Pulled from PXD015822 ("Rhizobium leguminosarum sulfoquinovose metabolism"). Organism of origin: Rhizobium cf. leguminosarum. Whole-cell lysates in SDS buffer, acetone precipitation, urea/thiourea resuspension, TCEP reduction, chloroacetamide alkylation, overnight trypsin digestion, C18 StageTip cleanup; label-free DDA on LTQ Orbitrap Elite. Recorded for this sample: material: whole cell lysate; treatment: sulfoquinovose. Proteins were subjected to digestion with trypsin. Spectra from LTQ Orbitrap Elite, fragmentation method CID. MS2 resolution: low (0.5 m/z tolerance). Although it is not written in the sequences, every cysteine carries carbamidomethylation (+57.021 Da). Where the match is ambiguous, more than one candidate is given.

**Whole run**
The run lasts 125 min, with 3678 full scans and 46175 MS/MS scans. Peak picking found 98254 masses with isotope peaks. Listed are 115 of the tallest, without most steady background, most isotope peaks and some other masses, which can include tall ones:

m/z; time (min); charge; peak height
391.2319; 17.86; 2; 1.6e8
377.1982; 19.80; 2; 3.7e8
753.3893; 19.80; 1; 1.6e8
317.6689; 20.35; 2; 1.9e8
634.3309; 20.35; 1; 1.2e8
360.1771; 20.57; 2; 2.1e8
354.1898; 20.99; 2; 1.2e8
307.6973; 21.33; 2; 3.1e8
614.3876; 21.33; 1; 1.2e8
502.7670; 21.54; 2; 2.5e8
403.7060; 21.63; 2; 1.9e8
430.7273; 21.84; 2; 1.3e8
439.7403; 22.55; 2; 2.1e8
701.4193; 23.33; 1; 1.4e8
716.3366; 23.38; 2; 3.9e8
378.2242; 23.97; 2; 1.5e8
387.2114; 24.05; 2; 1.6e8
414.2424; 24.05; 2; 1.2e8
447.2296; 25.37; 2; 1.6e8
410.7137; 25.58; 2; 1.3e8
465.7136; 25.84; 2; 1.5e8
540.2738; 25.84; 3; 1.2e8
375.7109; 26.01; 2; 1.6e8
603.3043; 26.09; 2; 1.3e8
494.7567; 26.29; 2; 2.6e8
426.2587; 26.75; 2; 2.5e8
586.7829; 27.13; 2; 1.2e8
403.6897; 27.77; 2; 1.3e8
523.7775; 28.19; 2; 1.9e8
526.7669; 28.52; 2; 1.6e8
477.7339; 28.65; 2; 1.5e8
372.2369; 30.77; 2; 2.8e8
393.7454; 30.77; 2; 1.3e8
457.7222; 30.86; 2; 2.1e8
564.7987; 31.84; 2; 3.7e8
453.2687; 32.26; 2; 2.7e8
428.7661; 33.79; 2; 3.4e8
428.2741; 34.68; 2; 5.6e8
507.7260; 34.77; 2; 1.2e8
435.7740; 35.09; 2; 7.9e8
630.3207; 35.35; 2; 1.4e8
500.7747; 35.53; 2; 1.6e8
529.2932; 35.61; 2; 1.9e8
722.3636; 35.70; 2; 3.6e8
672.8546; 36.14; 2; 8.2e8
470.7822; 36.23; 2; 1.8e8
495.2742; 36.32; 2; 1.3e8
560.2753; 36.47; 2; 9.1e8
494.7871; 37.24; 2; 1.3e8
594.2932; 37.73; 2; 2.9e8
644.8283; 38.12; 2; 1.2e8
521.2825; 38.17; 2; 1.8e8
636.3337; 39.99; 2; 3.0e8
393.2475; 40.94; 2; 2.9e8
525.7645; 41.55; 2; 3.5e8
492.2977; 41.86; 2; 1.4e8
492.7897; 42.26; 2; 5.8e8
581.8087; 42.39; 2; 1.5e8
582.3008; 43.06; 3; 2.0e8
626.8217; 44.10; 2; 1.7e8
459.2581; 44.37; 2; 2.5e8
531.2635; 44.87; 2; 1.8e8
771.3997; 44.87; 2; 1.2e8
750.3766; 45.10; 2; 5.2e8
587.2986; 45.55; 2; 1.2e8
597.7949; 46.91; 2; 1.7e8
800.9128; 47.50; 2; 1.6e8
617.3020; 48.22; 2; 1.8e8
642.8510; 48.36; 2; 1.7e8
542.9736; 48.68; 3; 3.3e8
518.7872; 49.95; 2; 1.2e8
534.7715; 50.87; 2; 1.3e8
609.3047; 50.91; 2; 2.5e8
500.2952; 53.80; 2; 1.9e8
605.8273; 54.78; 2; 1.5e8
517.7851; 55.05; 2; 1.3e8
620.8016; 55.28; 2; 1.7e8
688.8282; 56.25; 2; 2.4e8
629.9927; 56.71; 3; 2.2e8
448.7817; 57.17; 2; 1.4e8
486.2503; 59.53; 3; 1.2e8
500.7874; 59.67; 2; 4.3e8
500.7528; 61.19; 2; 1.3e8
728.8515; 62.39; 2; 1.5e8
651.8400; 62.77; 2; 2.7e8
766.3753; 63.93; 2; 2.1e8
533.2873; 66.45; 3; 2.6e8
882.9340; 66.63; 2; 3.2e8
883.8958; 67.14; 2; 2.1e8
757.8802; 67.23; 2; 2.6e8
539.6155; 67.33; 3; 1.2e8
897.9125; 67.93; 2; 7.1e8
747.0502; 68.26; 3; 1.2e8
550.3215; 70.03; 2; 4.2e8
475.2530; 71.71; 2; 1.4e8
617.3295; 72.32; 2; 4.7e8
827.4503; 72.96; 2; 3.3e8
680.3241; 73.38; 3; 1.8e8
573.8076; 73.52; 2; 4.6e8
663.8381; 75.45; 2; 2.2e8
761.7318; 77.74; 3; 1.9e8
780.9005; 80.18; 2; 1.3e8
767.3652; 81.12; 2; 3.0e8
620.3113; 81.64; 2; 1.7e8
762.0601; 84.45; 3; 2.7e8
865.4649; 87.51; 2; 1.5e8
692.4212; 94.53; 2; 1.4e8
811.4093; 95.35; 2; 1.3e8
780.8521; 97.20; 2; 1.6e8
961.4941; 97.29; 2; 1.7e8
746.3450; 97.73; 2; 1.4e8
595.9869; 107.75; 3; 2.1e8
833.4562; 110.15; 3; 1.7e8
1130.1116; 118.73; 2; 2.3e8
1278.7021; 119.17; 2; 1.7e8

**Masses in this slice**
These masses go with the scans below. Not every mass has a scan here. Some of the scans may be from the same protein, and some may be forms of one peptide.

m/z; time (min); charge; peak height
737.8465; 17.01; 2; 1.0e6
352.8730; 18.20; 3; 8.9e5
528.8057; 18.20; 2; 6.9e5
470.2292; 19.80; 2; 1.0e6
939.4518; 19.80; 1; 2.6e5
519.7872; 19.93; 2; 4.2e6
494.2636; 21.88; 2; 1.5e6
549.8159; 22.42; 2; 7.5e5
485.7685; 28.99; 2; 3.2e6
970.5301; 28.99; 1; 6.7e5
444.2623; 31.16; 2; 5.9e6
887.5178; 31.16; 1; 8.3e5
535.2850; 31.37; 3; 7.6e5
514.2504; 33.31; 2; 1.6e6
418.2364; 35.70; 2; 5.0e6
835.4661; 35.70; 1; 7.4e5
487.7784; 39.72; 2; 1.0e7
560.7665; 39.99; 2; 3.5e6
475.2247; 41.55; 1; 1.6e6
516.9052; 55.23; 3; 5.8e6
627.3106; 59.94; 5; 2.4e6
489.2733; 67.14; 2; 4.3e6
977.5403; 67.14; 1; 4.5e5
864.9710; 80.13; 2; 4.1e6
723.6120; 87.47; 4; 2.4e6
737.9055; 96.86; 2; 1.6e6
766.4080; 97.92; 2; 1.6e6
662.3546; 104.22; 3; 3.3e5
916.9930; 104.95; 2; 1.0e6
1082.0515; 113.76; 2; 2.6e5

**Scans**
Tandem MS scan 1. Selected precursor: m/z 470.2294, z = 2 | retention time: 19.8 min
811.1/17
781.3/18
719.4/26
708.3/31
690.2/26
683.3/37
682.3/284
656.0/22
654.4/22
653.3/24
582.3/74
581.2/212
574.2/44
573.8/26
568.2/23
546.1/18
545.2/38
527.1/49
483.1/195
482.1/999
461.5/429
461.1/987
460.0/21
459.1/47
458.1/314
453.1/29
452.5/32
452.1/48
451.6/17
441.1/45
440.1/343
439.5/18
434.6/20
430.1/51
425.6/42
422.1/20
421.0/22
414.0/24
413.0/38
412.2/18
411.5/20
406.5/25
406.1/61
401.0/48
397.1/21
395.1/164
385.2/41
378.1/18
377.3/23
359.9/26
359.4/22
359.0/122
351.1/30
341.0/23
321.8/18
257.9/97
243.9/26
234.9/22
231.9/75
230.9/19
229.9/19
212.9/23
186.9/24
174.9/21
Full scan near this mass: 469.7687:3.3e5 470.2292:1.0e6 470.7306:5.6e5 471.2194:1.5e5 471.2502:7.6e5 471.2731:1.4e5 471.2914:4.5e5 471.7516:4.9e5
Ranking: {"AGETVSYGR": "99%"}
Source protein: Alanine racemase (alr, A0A2K9Z0C2, Rhizobium leguminosarum)
Peak labels:
mz,ion
257.9,b3
341.0,b4-H2O
359.0,b4
395.1,y3
430.1,a5
440.1,b5-H2O
441.1,b5-H2O iso1
458.1,b5
459.1,b5 iso1
461.1,p-H2O 2+
482.1,y4
483.1,y4 iso1
527.1,b6-H2O
545.2,b6
546.1,b6 iso1
581.2,y5
582.3,y5 iso1
682.3,y6
683.3,y6 iso1
690.2,b7-H2O
708.3,b7

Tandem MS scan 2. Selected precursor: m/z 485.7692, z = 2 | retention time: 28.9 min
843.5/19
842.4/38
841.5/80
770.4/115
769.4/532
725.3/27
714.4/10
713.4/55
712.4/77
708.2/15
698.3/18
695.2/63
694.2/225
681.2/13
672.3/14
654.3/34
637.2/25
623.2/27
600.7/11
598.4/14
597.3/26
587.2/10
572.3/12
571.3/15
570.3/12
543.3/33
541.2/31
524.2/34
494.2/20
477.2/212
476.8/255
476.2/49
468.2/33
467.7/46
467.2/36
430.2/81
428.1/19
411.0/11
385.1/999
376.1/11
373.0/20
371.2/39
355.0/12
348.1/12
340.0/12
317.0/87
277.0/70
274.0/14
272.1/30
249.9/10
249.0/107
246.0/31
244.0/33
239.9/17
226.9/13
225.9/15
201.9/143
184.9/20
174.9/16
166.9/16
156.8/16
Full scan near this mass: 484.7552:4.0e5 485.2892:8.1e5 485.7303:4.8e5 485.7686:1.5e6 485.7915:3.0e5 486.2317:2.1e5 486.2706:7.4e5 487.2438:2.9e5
Ranking: {"SNPELIAAR": "99%"}
Source protein: UDP-N-acetylmuramate--L-alanine ligase (murC, A0A7Y2W672, Rhizobium laguerreae)
Peak labels:
mz,ion
184.9,b2-NH3
201.9,b2
246.0,y2
272.1,y5 2+
317.0,y3
385.1,y7 2+
430.2,y4
476.8,p-H2O 2+
524.2,b5-NH3
541.2,b5
543.3,y5
637.2,b6-NH3
725.3,b7
769.4,y7
770.4,y7 iso1

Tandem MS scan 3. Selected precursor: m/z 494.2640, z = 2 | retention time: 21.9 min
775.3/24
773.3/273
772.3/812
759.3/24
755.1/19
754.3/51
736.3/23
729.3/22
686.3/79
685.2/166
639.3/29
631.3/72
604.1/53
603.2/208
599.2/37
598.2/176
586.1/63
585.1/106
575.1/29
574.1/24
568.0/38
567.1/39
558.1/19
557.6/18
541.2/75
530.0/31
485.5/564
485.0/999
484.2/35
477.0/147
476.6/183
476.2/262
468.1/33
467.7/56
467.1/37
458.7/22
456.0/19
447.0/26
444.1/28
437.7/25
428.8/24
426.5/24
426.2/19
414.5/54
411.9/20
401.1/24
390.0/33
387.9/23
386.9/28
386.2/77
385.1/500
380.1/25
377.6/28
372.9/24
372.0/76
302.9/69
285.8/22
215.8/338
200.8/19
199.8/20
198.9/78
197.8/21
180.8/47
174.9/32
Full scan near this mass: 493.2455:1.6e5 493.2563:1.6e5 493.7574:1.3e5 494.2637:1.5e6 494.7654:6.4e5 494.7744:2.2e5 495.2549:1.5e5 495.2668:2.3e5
Ranking: {"SQSSGGVPLR": "99%"}
Source protein: Alanine racemase (alr, A0A2K9Z0C2, Rhizobium leguminosarum)
Peak labels:
mz,ion
174.9,y1
197.8,b2-H2O
198.9,b2-NH3
215.8,b2
302.9,b3
372.0,b4-H2O
385.1,y3
386.2,y3 iso1
390.0,b4
447.0,b5
484.2,y4
485.0,p-H2O 2+
541.2,y5
585.1,b7-H2O
598.2,y6
599.2,y6 iso1
603.2,b7
604.1,b7 iso1
685.2,y7
686.3,y7 iso1
754.3,y8-H2O
772.3,y8
773.3,y8 iso1

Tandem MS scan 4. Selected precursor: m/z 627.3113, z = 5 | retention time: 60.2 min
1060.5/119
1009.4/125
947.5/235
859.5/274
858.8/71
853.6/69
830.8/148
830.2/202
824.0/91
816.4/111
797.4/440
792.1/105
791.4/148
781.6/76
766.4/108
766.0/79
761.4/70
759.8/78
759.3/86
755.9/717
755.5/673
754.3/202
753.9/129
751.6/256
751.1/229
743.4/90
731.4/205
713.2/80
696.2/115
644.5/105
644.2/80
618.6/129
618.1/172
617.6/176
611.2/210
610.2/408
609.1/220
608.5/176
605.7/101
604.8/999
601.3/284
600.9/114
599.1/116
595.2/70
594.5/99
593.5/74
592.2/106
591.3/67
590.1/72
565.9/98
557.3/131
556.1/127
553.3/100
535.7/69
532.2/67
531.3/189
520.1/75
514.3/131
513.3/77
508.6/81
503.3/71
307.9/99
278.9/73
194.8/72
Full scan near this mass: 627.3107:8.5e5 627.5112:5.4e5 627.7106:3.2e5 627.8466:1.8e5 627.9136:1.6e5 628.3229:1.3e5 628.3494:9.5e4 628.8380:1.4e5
Ranking: no peptide assigned

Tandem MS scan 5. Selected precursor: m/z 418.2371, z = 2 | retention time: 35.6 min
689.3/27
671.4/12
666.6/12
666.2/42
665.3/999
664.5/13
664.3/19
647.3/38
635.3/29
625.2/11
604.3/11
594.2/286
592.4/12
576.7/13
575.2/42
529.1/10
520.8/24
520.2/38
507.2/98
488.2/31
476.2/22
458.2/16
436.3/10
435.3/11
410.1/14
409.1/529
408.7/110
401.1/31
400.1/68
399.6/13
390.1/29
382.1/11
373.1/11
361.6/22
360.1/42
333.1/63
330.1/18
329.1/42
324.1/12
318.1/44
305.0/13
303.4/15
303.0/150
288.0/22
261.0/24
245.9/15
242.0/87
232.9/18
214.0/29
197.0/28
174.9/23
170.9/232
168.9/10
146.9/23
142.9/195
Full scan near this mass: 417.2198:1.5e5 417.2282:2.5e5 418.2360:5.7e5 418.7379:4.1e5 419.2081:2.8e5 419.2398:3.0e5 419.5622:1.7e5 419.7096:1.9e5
Ranking: {"GLASFGGVK": "99%"}
Source protein: UDP-N-acetylmuramate--L-alanine ligase (murC, A0A7Y2W672, Rhizobium laguerreae)
Peak labels:
mz,ion
142.9,a2
146.9,y1
170.9,b2
214.0,a3
242.0,b3
303.0,y3
329.1,b4
333.1,y7 2+
360.1,y4
409.1,p-H2O 2+
476.2,b5
507.2,y5
594.2,y6
647.3,y7-H2O
665.3,y7
666.2,y7 iso1
689.3,b8

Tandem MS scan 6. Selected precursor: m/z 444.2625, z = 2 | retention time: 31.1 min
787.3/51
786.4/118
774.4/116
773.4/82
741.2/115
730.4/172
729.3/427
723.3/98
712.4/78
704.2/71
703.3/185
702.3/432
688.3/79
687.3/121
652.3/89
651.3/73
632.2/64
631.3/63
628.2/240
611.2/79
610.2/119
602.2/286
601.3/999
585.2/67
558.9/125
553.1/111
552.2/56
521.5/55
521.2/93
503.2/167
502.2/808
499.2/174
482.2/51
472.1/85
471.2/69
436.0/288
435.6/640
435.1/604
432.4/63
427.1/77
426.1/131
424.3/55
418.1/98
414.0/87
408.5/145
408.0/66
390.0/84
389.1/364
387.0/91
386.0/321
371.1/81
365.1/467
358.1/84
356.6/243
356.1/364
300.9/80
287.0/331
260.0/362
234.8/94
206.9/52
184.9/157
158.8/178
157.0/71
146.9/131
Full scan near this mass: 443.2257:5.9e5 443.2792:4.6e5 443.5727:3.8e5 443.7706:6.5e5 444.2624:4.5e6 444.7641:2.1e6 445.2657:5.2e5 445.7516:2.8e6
Ranking: {"TGQVIELK": "99%"}
Source protein: UDP-N-acetylmuramate--L-alanine ligase (murC, A0A7Y2W672, Rhizobium laguerreae)
Peak labels:
mz,ion
146.9,y1
158.8,b2
260.0,y2
287.0,b3
365.1,y6 2+
371.1,y3-H2O
386.0,b4
387.0,b4 iso1
389.1,y3
390.0,y3 iso1
435.6,p-H2O 2+
471.2,a5
482.2,b5-NH3
499.2,b5
502.2,y4
503.2,y4 iso1
601.3,y5
602.2,y5 iso1
610.2,b6-H2O
628.2,b6
712.4,y6-NH3
723.3,b7-H2O
729.3,y6
730.4,y6 iso1
741.2,b7
786.4,y7
787.3,y7 iso1

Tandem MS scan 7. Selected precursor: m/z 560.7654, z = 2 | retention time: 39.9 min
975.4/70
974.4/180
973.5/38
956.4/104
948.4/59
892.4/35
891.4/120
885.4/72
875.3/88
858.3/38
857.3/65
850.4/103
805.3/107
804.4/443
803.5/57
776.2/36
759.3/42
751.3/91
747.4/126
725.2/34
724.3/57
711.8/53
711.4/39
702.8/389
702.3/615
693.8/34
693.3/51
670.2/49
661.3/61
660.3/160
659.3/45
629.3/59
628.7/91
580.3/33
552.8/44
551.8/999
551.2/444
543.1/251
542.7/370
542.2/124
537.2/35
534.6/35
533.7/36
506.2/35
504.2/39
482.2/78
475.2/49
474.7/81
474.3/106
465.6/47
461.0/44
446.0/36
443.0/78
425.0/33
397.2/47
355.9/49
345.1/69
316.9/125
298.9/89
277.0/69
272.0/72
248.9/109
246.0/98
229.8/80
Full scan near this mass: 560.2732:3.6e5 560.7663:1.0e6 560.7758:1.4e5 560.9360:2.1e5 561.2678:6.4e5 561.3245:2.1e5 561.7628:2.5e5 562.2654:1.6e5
Ranking: no peptide assigned

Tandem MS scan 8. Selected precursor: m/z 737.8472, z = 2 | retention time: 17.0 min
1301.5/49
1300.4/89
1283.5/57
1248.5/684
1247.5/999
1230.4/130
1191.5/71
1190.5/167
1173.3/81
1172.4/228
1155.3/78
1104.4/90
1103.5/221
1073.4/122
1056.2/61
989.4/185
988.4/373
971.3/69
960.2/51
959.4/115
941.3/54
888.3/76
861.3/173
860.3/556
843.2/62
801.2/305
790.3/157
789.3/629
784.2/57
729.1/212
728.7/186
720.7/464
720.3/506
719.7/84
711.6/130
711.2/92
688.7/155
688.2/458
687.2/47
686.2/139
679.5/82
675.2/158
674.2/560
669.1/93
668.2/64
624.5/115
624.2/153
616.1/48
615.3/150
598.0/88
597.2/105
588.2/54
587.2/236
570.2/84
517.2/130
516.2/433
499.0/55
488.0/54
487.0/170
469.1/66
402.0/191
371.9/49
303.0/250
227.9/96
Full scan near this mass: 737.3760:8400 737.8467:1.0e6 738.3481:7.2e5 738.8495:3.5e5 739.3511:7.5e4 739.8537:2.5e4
Ranking: {"VQGSDQADSANVQR": "99%"}
Source protein: UDP-N-acetylmuramate--L-alanine ligase (murC, A0A7Y2W672, Rhizobium laguerreae)
Peak labels:
mz,ion
227.9,b2
303.0,y2
371.9,b4
402.0,y3
469.1,b5-H2O
487.0,b5
488.0,b5 iso1
516.2,y4
517.2,y4 iso1
570.2,y5-NH3
587.2,y5
588.2,y5 iso1
597.2,b6-H2O
615.3,b6
616.1,b6 iso1
624.2,y12 2+
668.2,b7-H2O
669.1,b7-NH3
674.2,y6
675.2,y6 iso1
686.2,b7
687.2,b7 iso1
688.2,y13 2+
728.7,p-H2O 2+
784.2,b8-NH3
789.3,y7
790.3,y7 iso1
801.2,b8
860.3,y8
861.3,y8 iso1
888.3,b9
941.3,b10-H2O
959.4,b10
960.2,b10 iso1
971.3,y9-NH3
988.4,y9
989.4,y9 iso1
1056.2,b11-NH3
1073.4,b11
1103.5,y10
1104.4,y10 iso1
1155.3,b12-NH3
1172.4,b12
1173.3,b12 iso1
1190.5,y11
1191.5,y11 iso1
1230.4,y12-NH3
1247.5,y12
1248.5,y12 iso1
1283.5,b13-NH3
1300.4,b13
1301.5,b13 iso1

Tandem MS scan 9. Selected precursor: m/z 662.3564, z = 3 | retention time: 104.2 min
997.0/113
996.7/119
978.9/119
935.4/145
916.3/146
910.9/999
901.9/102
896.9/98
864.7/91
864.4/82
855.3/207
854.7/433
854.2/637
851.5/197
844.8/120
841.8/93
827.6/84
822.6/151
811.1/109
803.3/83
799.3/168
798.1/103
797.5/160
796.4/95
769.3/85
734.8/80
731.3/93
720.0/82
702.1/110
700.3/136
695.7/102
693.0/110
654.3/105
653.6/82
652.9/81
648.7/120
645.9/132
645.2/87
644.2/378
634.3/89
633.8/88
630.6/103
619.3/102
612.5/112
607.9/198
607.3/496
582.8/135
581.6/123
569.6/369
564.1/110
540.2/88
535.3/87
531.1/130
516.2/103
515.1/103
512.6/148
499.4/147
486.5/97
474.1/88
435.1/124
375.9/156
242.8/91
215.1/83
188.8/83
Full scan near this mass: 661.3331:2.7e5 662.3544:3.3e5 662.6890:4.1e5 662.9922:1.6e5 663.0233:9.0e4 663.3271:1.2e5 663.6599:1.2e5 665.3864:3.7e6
Ranking: unidentified

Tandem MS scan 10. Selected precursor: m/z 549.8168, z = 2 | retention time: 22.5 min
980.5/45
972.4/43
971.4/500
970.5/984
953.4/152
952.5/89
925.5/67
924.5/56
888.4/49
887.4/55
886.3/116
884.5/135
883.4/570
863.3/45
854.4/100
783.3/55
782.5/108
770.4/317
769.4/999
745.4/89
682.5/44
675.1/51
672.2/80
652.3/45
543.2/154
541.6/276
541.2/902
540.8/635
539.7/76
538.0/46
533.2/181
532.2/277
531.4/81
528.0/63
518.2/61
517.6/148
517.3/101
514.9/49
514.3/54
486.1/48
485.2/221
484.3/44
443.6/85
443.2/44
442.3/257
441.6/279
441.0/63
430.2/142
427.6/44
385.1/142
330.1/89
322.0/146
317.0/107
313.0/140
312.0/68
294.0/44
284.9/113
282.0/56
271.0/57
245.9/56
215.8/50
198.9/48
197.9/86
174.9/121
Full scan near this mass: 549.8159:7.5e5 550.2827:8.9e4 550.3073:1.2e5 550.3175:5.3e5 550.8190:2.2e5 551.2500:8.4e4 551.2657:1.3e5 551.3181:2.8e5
Relative to scan 2, the neutral mass is about 128.10 Da heavier. Shared peaks include scan 2's y3, y4, y5, y7 and y7 2+. Moved by the same mass: that scan's b2 to 330.1 (b3 here).
Ranking: {"KSNPELIAAR": "99%"}
Source protein: UDP-N-acetylmuramate--L-alanine ligase (murC, A0A7Y2W672, Rhizobium laguerreae)
Peak labels:
mz,ion
174.9,y1
312.0,b3-H2O
313.0,b3-NH3
317.0,y3
330.1,b3
385.1,y7 2+
430.2,y4
442.3,y8 2+
540.8,p-H2O 2+
543.2,y5
652.3,b6-NH3
672.2,y6
769.4,y7
770.4,y7 iso1
782.5,b7
783.3,b7 iso1
883.4,y8
884.5,y8 iso1
924.5,b9
952.5,y9-H2O
953.4,y9-NH3
970.5,y9
971.4,y9 iso1

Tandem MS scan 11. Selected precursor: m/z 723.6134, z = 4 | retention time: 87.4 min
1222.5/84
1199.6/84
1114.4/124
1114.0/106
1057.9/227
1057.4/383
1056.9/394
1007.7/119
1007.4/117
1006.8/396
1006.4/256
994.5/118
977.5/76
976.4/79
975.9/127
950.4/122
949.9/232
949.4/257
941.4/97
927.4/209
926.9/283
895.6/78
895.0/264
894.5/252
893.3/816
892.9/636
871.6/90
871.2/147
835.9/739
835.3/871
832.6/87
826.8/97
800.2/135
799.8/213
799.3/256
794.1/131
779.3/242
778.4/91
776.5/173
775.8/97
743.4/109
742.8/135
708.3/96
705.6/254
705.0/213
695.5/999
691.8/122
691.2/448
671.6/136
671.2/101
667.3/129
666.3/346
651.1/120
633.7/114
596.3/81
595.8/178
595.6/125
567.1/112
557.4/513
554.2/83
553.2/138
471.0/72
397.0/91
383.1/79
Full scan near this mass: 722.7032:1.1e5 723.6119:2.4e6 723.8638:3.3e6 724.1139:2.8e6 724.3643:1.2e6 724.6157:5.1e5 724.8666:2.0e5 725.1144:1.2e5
Ranking: {"LPADVAVITNIDPEHLDHYGNFDAVR": "99%"}
Source protein: UDP-N-acetylmuramate--L-alanine ligase (murC, A0A7Y2W672, Rhizobium laguerreae)
Peak labels:
mz,ion
397.0,b4
471.0,y8 2+
557.4,y14 3+
595.8,y15 3+
666.3,b7
667.3,b7 iso1
671.6,y17 3+
778.4,y7
779.3,b8
835.3,y14 2+
893.3,y15 2+
926.9,y25 3+
941.4,y8
949.4,y16 2+
975.9,b18 2+
994.5,b10
1006.8,y17 2+
1056.9,y18 2+
1114.0,y19 2+
1222.5,b12

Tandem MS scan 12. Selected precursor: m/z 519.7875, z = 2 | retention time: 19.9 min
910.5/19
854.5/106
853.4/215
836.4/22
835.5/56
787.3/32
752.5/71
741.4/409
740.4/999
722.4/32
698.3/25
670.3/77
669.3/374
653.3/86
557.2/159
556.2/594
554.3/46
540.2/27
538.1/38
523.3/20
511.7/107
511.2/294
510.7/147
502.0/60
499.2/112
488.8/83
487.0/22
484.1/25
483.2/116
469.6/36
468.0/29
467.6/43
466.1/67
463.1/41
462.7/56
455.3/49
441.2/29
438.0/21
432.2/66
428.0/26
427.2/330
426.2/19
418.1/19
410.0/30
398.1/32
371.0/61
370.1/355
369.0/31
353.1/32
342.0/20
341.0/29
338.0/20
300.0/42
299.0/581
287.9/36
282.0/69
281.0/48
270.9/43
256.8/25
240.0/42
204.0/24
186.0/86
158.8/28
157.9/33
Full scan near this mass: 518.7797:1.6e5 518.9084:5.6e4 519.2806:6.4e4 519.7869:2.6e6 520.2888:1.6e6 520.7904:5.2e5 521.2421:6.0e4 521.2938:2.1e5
Ranking: {"NAIAIGGTHGK": "99%"}
Source protein: UDP-N-acetylmuramate--L-alanine ligase (murC, A0A7Y2W672, Rhizobium laguerreae)
Peak labels:
mz,ion
186.0,b2
204.0,y2
281.0,b3-H2O
282.0,b3-NH3
299.0,b3
353.1,b4-NH3
370.1,b4
371.0,b4 iso1
427.2,y9 2+
455.3,a5
462.7,y10 2+
466.1,b5-NH3
483.2,b5
484.1,b5 iso1
499.2,y5
510.7,p-H2O 2+
523.3,b6-NH3
538.1,y6-H2O
540.2,b6
556.2,y6
557.2,y6 iso1
669.3,y7
698.3,b8
740.4,y8
741.4,y8 iso1
853.4,y9
854.5,y9 iso1

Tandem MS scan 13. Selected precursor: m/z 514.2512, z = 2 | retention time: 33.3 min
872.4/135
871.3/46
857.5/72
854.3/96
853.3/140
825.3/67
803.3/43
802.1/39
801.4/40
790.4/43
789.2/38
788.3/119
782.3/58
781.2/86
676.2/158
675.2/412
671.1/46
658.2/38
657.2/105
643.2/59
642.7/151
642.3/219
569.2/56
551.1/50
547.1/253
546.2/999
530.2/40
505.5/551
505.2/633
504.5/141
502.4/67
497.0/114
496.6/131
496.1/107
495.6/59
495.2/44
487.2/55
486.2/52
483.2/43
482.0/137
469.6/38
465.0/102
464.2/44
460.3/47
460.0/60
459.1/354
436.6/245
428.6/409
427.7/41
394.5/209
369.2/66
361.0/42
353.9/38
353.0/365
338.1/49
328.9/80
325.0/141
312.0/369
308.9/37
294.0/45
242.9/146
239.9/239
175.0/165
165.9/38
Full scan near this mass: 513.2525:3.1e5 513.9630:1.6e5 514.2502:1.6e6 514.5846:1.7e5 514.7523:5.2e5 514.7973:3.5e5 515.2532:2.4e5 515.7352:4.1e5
Ranking: {"[-17.0265]-QQLESFHR": "99%"}
Source protein: Alanine racemase (alr, A0A2K9Z0C2, Rhizobium leguminosarum)
Peak labels:
mz,ion
175.0,y1
239.9,b2
294.0,y2-H2O
312.0,y2
325.0,a3
338.1,y5 2+
353.0,b3
353.9,b3 iso1
394.5,y6 2+
459.1,y3
460.0,y3 iso1
482.0,b4
483.2,b4 iso1
505.2,p-H2O 2+
546.2,y4
547.1,y4 iso1
551.1,b5-H2O
569.2,b5
657.2,y5-H2O
675.2,y5
676.2,y5 iso1
788.3,y6
789.2,y6 iso1
853.3,b7
854.3,b7 iso1

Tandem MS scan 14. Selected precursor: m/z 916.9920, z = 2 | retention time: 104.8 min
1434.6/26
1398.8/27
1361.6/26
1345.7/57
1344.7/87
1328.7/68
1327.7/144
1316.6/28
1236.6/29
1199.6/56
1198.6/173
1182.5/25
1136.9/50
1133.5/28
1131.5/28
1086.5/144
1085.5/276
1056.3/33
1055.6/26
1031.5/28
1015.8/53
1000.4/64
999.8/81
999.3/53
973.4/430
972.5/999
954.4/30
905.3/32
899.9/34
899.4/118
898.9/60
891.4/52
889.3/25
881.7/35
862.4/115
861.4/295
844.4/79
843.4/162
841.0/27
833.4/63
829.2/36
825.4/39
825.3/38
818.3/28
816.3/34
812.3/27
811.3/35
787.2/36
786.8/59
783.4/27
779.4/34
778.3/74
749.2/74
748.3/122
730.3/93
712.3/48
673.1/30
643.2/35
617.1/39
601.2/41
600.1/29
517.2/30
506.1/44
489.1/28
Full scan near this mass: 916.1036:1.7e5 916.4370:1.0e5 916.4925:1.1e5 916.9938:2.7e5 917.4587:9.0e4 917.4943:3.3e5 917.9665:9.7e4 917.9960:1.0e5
Ranking: {"FLSSAELLPQMVAEVAK": "99%"}
Source protein: UDP-N-acetylmuramate--L-alanine ligase (murC, A0A7Y2W672, Rhizobium laguerreae)
Peak labels:
mz,ion
517.2,y5
617.1,b6-H2O
730.3,b7-H2O or y7-NH3
748.3,b7
749.2,b7 iso1
833.4,a8
843.4,b8-H2O or y16 2+
861.4,b8
862.4,b8 iso1
954.4,y9-H2O
972.5,y9
973.4,y9 iso1
1085.5,y10
1086.5,b10
1198.6,y11
1316.6,b12
1327.7,y12
1328.7,y12 iso1
1398.8,y13

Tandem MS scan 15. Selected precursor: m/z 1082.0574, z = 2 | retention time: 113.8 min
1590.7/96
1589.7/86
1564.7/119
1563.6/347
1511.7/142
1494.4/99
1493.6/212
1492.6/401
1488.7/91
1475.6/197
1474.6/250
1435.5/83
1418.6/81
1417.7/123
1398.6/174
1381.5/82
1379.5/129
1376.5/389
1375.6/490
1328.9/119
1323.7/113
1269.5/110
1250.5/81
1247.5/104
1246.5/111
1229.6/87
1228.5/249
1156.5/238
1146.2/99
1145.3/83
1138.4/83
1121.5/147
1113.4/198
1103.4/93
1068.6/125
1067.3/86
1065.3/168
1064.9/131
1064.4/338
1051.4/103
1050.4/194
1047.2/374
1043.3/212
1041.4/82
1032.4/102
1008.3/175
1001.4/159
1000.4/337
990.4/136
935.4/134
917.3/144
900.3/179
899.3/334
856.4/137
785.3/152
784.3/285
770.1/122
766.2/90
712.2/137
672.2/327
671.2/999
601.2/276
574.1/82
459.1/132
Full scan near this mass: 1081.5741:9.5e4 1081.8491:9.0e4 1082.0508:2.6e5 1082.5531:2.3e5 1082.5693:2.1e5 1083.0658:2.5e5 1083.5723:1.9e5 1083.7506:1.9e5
Ranking: {"ITMDLTIFDITDLPDNAVR": "99%"}
Source protein: Alanine racemase (alr, A0A2K9Z0C2, Rhizobium leguminosarum)
Peak labels:
mz,ion
459.1,y4
574.1,y5 or b5
671.2,y6
672.2,y6 iso1
784.3,y7
785.3,y7 iso1
899.3,y8
900.3,y8 iso1
917.3,b8-H2O
935.4,b8
1000.4,y9
1001.4,y9 iso1
1032.4,b9-H2O
1050.4,b9
1051.4,b9 iso1
1113.4,y10
1228.5,y11
1229.6,y11 iso1
1246.5,b11-H2O
1247.5,b11-H2O iso1
1375.6,y12
1376.5,y12 iso1
1379.5,b12
1474.6,b13-H2O
1475.6,b13-H2O iso1
1488.7,y13
1492.6,b13
1493.6,b13 iso1
1589.7,y14 or b14

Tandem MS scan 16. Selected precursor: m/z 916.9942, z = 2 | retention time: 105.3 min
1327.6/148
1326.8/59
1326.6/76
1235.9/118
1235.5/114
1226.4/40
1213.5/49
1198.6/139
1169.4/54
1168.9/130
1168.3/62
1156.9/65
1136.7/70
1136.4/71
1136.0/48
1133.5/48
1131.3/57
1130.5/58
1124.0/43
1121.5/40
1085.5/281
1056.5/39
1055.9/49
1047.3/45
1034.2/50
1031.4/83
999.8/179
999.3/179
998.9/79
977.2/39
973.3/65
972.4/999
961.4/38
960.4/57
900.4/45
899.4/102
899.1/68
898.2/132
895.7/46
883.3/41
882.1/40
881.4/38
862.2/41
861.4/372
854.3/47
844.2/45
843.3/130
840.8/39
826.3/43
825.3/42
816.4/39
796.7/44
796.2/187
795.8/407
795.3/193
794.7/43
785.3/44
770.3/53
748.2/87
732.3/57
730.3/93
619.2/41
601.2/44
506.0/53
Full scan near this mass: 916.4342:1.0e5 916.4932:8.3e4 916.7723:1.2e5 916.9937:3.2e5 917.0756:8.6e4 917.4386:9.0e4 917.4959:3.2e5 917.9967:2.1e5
Same precursor as scan 14. The peaks in common include scan 14's b7, b8, y9, y10, y11 and y12.
Ranking: {"FLSSAELLPQMVAEVAK": "55%"}
Source protein: UDP-N-acetylmuramate--L-alanine ligase (murC, A0A7Y2W672, Rhizobium laguerreae), if the peptide is right
Peak labels:
mz,ion
506.0,b5
730.3,b7-H2O or y7-NH3
748.2,b7
843.3,b8-H2O or y16 2+
861.4,b8
862.2,b8 iso1
972.4,y9
973.3,y9 iso1
1085.5,y10
1198.6,y11
1327.6,y12

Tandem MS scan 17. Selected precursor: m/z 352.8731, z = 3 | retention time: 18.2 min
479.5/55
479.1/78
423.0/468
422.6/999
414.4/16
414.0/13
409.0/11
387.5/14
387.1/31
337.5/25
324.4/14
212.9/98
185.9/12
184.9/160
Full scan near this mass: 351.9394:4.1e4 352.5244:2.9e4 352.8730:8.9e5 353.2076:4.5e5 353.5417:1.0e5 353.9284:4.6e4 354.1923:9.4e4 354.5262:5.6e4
Ranking: {"VIAVHQPHR": "99%"}
Source protein: UDP-N-acetylmuramate--L-alanine ligase (murC, A0A7Y2W672, Rhizobium laguerreae)
Peak labels:
mz,ion
184.9,a2
212.9,b2
337.5,y5 2+
387.1,y6 2+
422.6,y7 2+
479.1,y8 2+

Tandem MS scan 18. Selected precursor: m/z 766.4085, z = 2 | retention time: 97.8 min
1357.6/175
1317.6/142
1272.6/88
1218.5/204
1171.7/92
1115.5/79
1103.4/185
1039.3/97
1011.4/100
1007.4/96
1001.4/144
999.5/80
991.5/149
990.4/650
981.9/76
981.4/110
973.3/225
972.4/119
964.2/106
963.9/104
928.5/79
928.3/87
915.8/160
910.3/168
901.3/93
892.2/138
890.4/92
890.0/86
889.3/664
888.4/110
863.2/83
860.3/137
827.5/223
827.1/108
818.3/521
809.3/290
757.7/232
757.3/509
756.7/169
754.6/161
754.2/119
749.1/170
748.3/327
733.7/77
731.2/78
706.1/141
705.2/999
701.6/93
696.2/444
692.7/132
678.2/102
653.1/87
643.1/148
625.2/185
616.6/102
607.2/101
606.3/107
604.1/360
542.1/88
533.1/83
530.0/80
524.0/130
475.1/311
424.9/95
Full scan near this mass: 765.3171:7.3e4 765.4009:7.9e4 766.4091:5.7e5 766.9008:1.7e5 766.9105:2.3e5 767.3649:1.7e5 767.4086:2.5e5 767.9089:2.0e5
Ranking: {"LTVDLTALTENWR": "99%"}
Source protein: Alanine racemase (alr, A0A2K9Z0C2, Rhizobium leguminosarum)
Peak labels:
mz,ion
475.1,y3
542.1,b5
604.1,y4
625.2,b6-H2O
643.1,b6
696.2,b7-H2O
705.2,y5
706.1,y5 iso1
757.3,p-H2O 2+
809.3,b8-H2O
818.3,y6
827.5,b8
889.3,y7
928.3,b9
972.4,y8-H2O
973.3,y8-NH3
990.4,y8
991.5,y8 iso1
1103.4,y9
1218.5,y10
1317.6,y11
1357.6,b12

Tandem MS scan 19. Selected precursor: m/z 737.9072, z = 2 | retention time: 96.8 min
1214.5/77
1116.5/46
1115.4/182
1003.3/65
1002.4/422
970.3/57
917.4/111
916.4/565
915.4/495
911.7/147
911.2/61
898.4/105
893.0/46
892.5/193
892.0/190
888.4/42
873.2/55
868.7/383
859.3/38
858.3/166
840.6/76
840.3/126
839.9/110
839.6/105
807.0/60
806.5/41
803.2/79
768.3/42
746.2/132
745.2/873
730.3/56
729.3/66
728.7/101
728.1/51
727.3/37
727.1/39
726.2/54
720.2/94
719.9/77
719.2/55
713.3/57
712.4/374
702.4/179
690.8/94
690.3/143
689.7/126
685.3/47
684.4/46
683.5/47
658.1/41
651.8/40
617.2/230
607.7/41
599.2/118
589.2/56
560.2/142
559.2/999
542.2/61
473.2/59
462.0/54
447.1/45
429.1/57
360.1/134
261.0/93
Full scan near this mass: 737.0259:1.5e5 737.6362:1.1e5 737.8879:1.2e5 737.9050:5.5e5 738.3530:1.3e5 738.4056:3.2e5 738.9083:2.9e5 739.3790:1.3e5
Ranking: {"IFVLSGIWPGTER": "99%"}
Source protein: Alanine racemase (alr, A0A2K9Z0C2, Rhizobium leguminosarum)
Peak labels:
mz,ion
261.0,b2
360.1,b3
462.0,y4
473.2,b4
542.2,b5-H2O
559.2,y5
560.2,b5
589.2,a6
599.2,b6-H2O
607.7,y11 2+
617.2,b6
702.4,a7
712.4,b7-H2O
713.3,b7-H2O iso1
728.1,y6-NH3
728.7,p-H2O 2+
730.3,b7
745.2,y6
746.2,y6 iso1
840.3,y7-H2O
858.3,y7
859.3,y7 iso1
888.4,a8
898.4,b8-H2O
915.4,y8
916.4,b8
917.4,b8 iso1
1002.4,y9
1003.3,y9 iso1
1115.4,y10
1116.5,y10 iso1
1214.5,y11

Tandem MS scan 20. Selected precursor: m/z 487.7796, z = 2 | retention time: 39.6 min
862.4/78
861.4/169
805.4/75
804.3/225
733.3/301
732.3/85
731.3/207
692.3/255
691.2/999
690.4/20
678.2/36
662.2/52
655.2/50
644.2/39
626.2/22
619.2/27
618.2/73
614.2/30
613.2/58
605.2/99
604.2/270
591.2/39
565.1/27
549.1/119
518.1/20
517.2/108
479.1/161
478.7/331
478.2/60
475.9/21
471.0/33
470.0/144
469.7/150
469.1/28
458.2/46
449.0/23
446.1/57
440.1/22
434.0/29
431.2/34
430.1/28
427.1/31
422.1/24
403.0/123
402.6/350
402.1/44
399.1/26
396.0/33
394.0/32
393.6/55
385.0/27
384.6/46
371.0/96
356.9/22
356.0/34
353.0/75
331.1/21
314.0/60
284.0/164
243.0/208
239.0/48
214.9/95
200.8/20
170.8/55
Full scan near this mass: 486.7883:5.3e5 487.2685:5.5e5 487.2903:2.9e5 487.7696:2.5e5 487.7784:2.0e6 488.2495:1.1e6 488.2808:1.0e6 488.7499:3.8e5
Ranking: {"LGISSADIAK": "99%"}
Source protein: UDP-N-acetylmuramate--L-alanine ligase (murC, A0A7Y2W672, Rhizobium laguerreae)
Peak labels:
mz,ion
284.0,b3
331.1,y3
353.0,b4-H2O
371.0,b4
402.6,y8 2+
431.2,y9 2+
440.1,b5-H2O
446.1,y4
458.2,b5
478.7,p-H2O 2+
517.2,y5
518.1,y5 iso1
604.2,y6
605.2,y6 iso1
626.2,b7-H2O
644.2,b7
691.2,y7
692.3,y7 iso1
804.3,y8
805.4,y8 iso1
861.4,y9
862.4,y9 iso1

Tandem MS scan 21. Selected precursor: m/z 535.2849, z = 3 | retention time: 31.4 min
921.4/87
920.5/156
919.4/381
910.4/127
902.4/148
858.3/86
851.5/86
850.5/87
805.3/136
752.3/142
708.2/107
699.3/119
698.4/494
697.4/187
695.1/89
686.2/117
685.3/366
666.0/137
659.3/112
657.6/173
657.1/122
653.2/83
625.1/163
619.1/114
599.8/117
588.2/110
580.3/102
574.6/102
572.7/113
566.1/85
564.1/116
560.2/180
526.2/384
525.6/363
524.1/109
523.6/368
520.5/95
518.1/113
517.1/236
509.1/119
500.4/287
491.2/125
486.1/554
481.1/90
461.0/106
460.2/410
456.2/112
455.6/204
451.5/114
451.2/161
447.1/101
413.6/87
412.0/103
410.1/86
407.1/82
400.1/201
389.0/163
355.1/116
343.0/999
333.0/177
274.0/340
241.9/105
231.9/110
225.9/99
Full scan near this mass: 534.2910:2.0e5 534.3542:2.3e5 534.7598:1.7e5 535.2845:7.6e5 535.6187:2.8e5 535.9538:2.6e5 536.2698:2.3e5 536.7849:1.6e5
Ranking: {"KIITYGENPQADVR": "99%"}
Source protein: UDP-N-acetylmuramate--L-alanine ligase (murC, A0A7Y2W672, Rhizobium laguerreae)
Peak labels:
mz,ion
274.0,y2
343.0,y6 2+
355.1,b3
389.0,y3
400.1,y7 2+
456.2,b4
460.2,y4
461.0,y4 iso1
572.7,b10 2+
574.6,y10 2+
588.2,y5
625.1,y11 2+
685.3,y6
686.2,y6 iso1
805.3,b7
919.4,b8
920.5,b8 iso1

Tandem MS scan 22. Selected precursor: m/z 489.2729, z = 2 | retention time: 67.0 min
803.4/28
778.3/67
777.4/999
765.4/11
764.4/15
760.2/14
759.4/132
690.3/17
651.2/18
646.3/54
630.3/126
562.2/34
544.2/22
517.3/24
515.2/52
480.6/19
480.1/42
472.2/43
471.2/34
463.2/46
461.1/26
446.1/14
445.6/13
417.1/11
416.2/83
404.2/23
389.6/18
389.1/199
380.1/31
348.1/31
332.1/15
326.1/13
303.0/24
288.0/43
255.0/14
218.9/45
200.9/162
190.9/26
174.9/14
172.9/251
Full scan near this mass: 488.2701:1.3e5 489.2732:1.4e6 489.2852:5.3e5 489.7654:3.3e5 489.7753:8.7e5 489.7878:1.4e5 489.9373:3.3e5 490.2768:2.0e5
Ranking: {"SIFDVQIR": "99%"}
Source protein: UDP-N-acetylmuramate--L-alanine ligase (murC, A0A7Y2W672, Rhizobium laguerreae)
Peak labels:
mz,ion
172.9,a2
200.9,b2
288.0,y2
348.1,b3
380.1,y6-H2O 2+
389.1,y6 2+
416.2,y3
417.1,y3 iso1
463.2,b4
480.1,p-H2O 2+
515.2,y4
544.2,b5-H2O
562.2,b5
630.3,y5
690.3,b6
759.4,y6-H2O
777.4,y6
778.3,y6 iso1
803.4,b7

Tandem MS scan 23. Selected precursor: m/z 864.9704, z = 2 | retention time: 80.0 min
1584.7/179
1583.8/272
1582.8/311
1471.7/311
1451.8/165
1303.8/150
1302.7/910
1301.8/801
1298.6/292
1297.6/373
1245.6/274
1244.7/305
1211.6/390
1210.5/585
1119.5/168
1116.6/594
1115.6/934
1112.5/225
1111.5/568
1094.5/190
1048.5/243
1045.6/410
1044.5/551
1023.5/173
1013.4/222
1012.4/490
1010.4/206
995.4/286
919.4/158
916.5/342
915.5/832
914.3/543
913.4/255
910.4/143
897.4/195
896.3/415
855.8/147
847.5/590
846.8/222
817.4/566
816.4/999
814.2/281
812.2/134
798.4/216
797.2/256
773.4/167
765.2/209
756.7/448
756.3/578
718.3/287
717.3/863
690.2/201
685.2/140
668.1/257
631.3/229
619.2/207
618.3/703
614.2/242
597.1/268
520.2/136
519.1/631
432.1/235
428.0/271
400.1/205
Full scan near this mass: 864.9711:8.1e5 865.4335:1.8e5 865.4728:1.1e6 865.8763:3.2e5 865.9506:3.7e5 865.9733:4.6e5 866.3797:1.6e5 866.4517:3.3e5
Ranking: {"AENLGEAEVVVVSTAIK": "99%"}
Source protein: UDP-N-acetylmuramate--L-alanine ligase (murC, A0A7Y2W672, Rhizobium laguerreae)
Peak labels:
mz,ion
400.1,a4
432.1,y4
519.1,y5
520.2,y5 iso1
597.1,b6-NH3
614.2,b6
618.3,y6
619.2,y6 iso1
668.1,b7-NH3
685.2,b7
717.3,y7
718.3,y7 iso1
797.2,b8-NH3
814.2,b8
816.4,y8
817.4,y8 iso1
855.8,p-H2O 2+
896.3,b9-NH3
897.4,b9-NH3 iso1
913.4,b9
915.5,y9
916.5,y9 iso1
995.4,b10-NH3
1012.4,b10
1013.4,b10 iso1
1044.5,y10
1045.6,y10 iso1
1094.5,b11-NH3
1111.5,b11
1112.5,b11 iso1
1115.6,y11
1116.6,y11 iso1
1210.5,b12
1211.6,b12 iso1
1244.7,y12
1245.6,y12 iso1
1297.6,b13
1298.6,b13 iso1
1301.8,y13
1582.8,b16
1583.8,b16 iso1

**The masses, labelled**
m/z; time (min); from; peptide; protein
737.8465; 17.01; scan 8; VQGSDQADSANVQR; murC
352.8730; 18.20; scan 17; VIAVHQPHR; murC
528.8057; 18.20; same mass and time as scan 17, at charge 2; VIAVHQPHR; murC
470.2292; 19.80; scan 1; AGETVSYGR; alr
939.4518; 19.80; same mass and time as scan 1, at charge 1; AGETVSYGR; alr
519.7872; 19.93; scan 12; NAIAIGGTHGK; murC
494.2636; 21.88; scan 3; SQSSGGVPLR; alr
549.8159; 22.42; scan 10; KSNPELIAAR; murC
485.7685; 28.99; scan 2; SNPELIAAR; murC
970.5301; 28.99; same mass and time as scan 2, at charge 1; SNPELIAAR; murC
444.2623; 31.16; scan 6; TGQVIELK; murC
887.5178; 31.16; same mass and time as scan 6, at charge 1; TGQVIELK; murC
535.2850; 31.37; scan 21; KIITYGENPQADVR; murC
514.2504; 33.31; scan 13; [-17.0265]-QQLESFHR; alr
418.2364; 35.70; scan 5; GLASFGGVK; murC
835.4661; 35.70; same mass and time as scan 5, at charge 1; GLASFGGVK; murC
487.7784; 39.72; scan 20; LGISSADIAK; murC
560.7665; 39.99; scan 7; unknown; -
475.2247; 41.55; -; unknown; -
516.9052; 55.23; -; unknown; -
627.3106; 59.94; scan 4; unknown; -
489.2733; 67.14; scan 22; SIFDVQIR; murC
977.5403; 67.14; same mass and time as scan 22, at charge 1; SIFDVQIR; murC
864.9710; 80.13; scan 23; AENLGEAEVVVVSTAIK; murC
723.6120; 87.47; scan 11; LPADVAVITNIDPEHLDHYGNFDAVR; murC
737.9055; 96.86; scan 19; IFVLSGIWPGTER; alr
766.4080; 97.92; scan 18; LTVDLTALTENWR; alr
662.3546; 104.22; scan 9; unknown; -
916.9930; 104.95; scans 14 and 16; FLSSAELLPQMVAEVAK; murC
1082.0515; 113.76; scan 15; ITMDLTIFDITDLPDNAVR; alr

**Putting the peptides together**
- Scans 1, 3, 13, 15, 18 and 19: 6 peptides of Alanine racemase (alr, A0A2K9Z0C2, Rhizobium leguminosarum). These scans cover residues 23-35, 94-106, 191-198, 264-272, 296-305 and 327-345 of its 389 residues.
- Scans 2, 5, 6, 8, 10, 11, 12, 14, 17, 20, 21, 22 and 23: 13 peptides of UDP-N-acetylmuramate--L-alanine ligase (murC, A0A7Y2W672, Rhizobium laguerreae). These scans cover residues 34-47, 61-87, 108-118, 173-198, 234-247, 258-265, 269-276, 301-319, 359-367 and 423-439 of its 471 residues. Scan 16 may belong here too.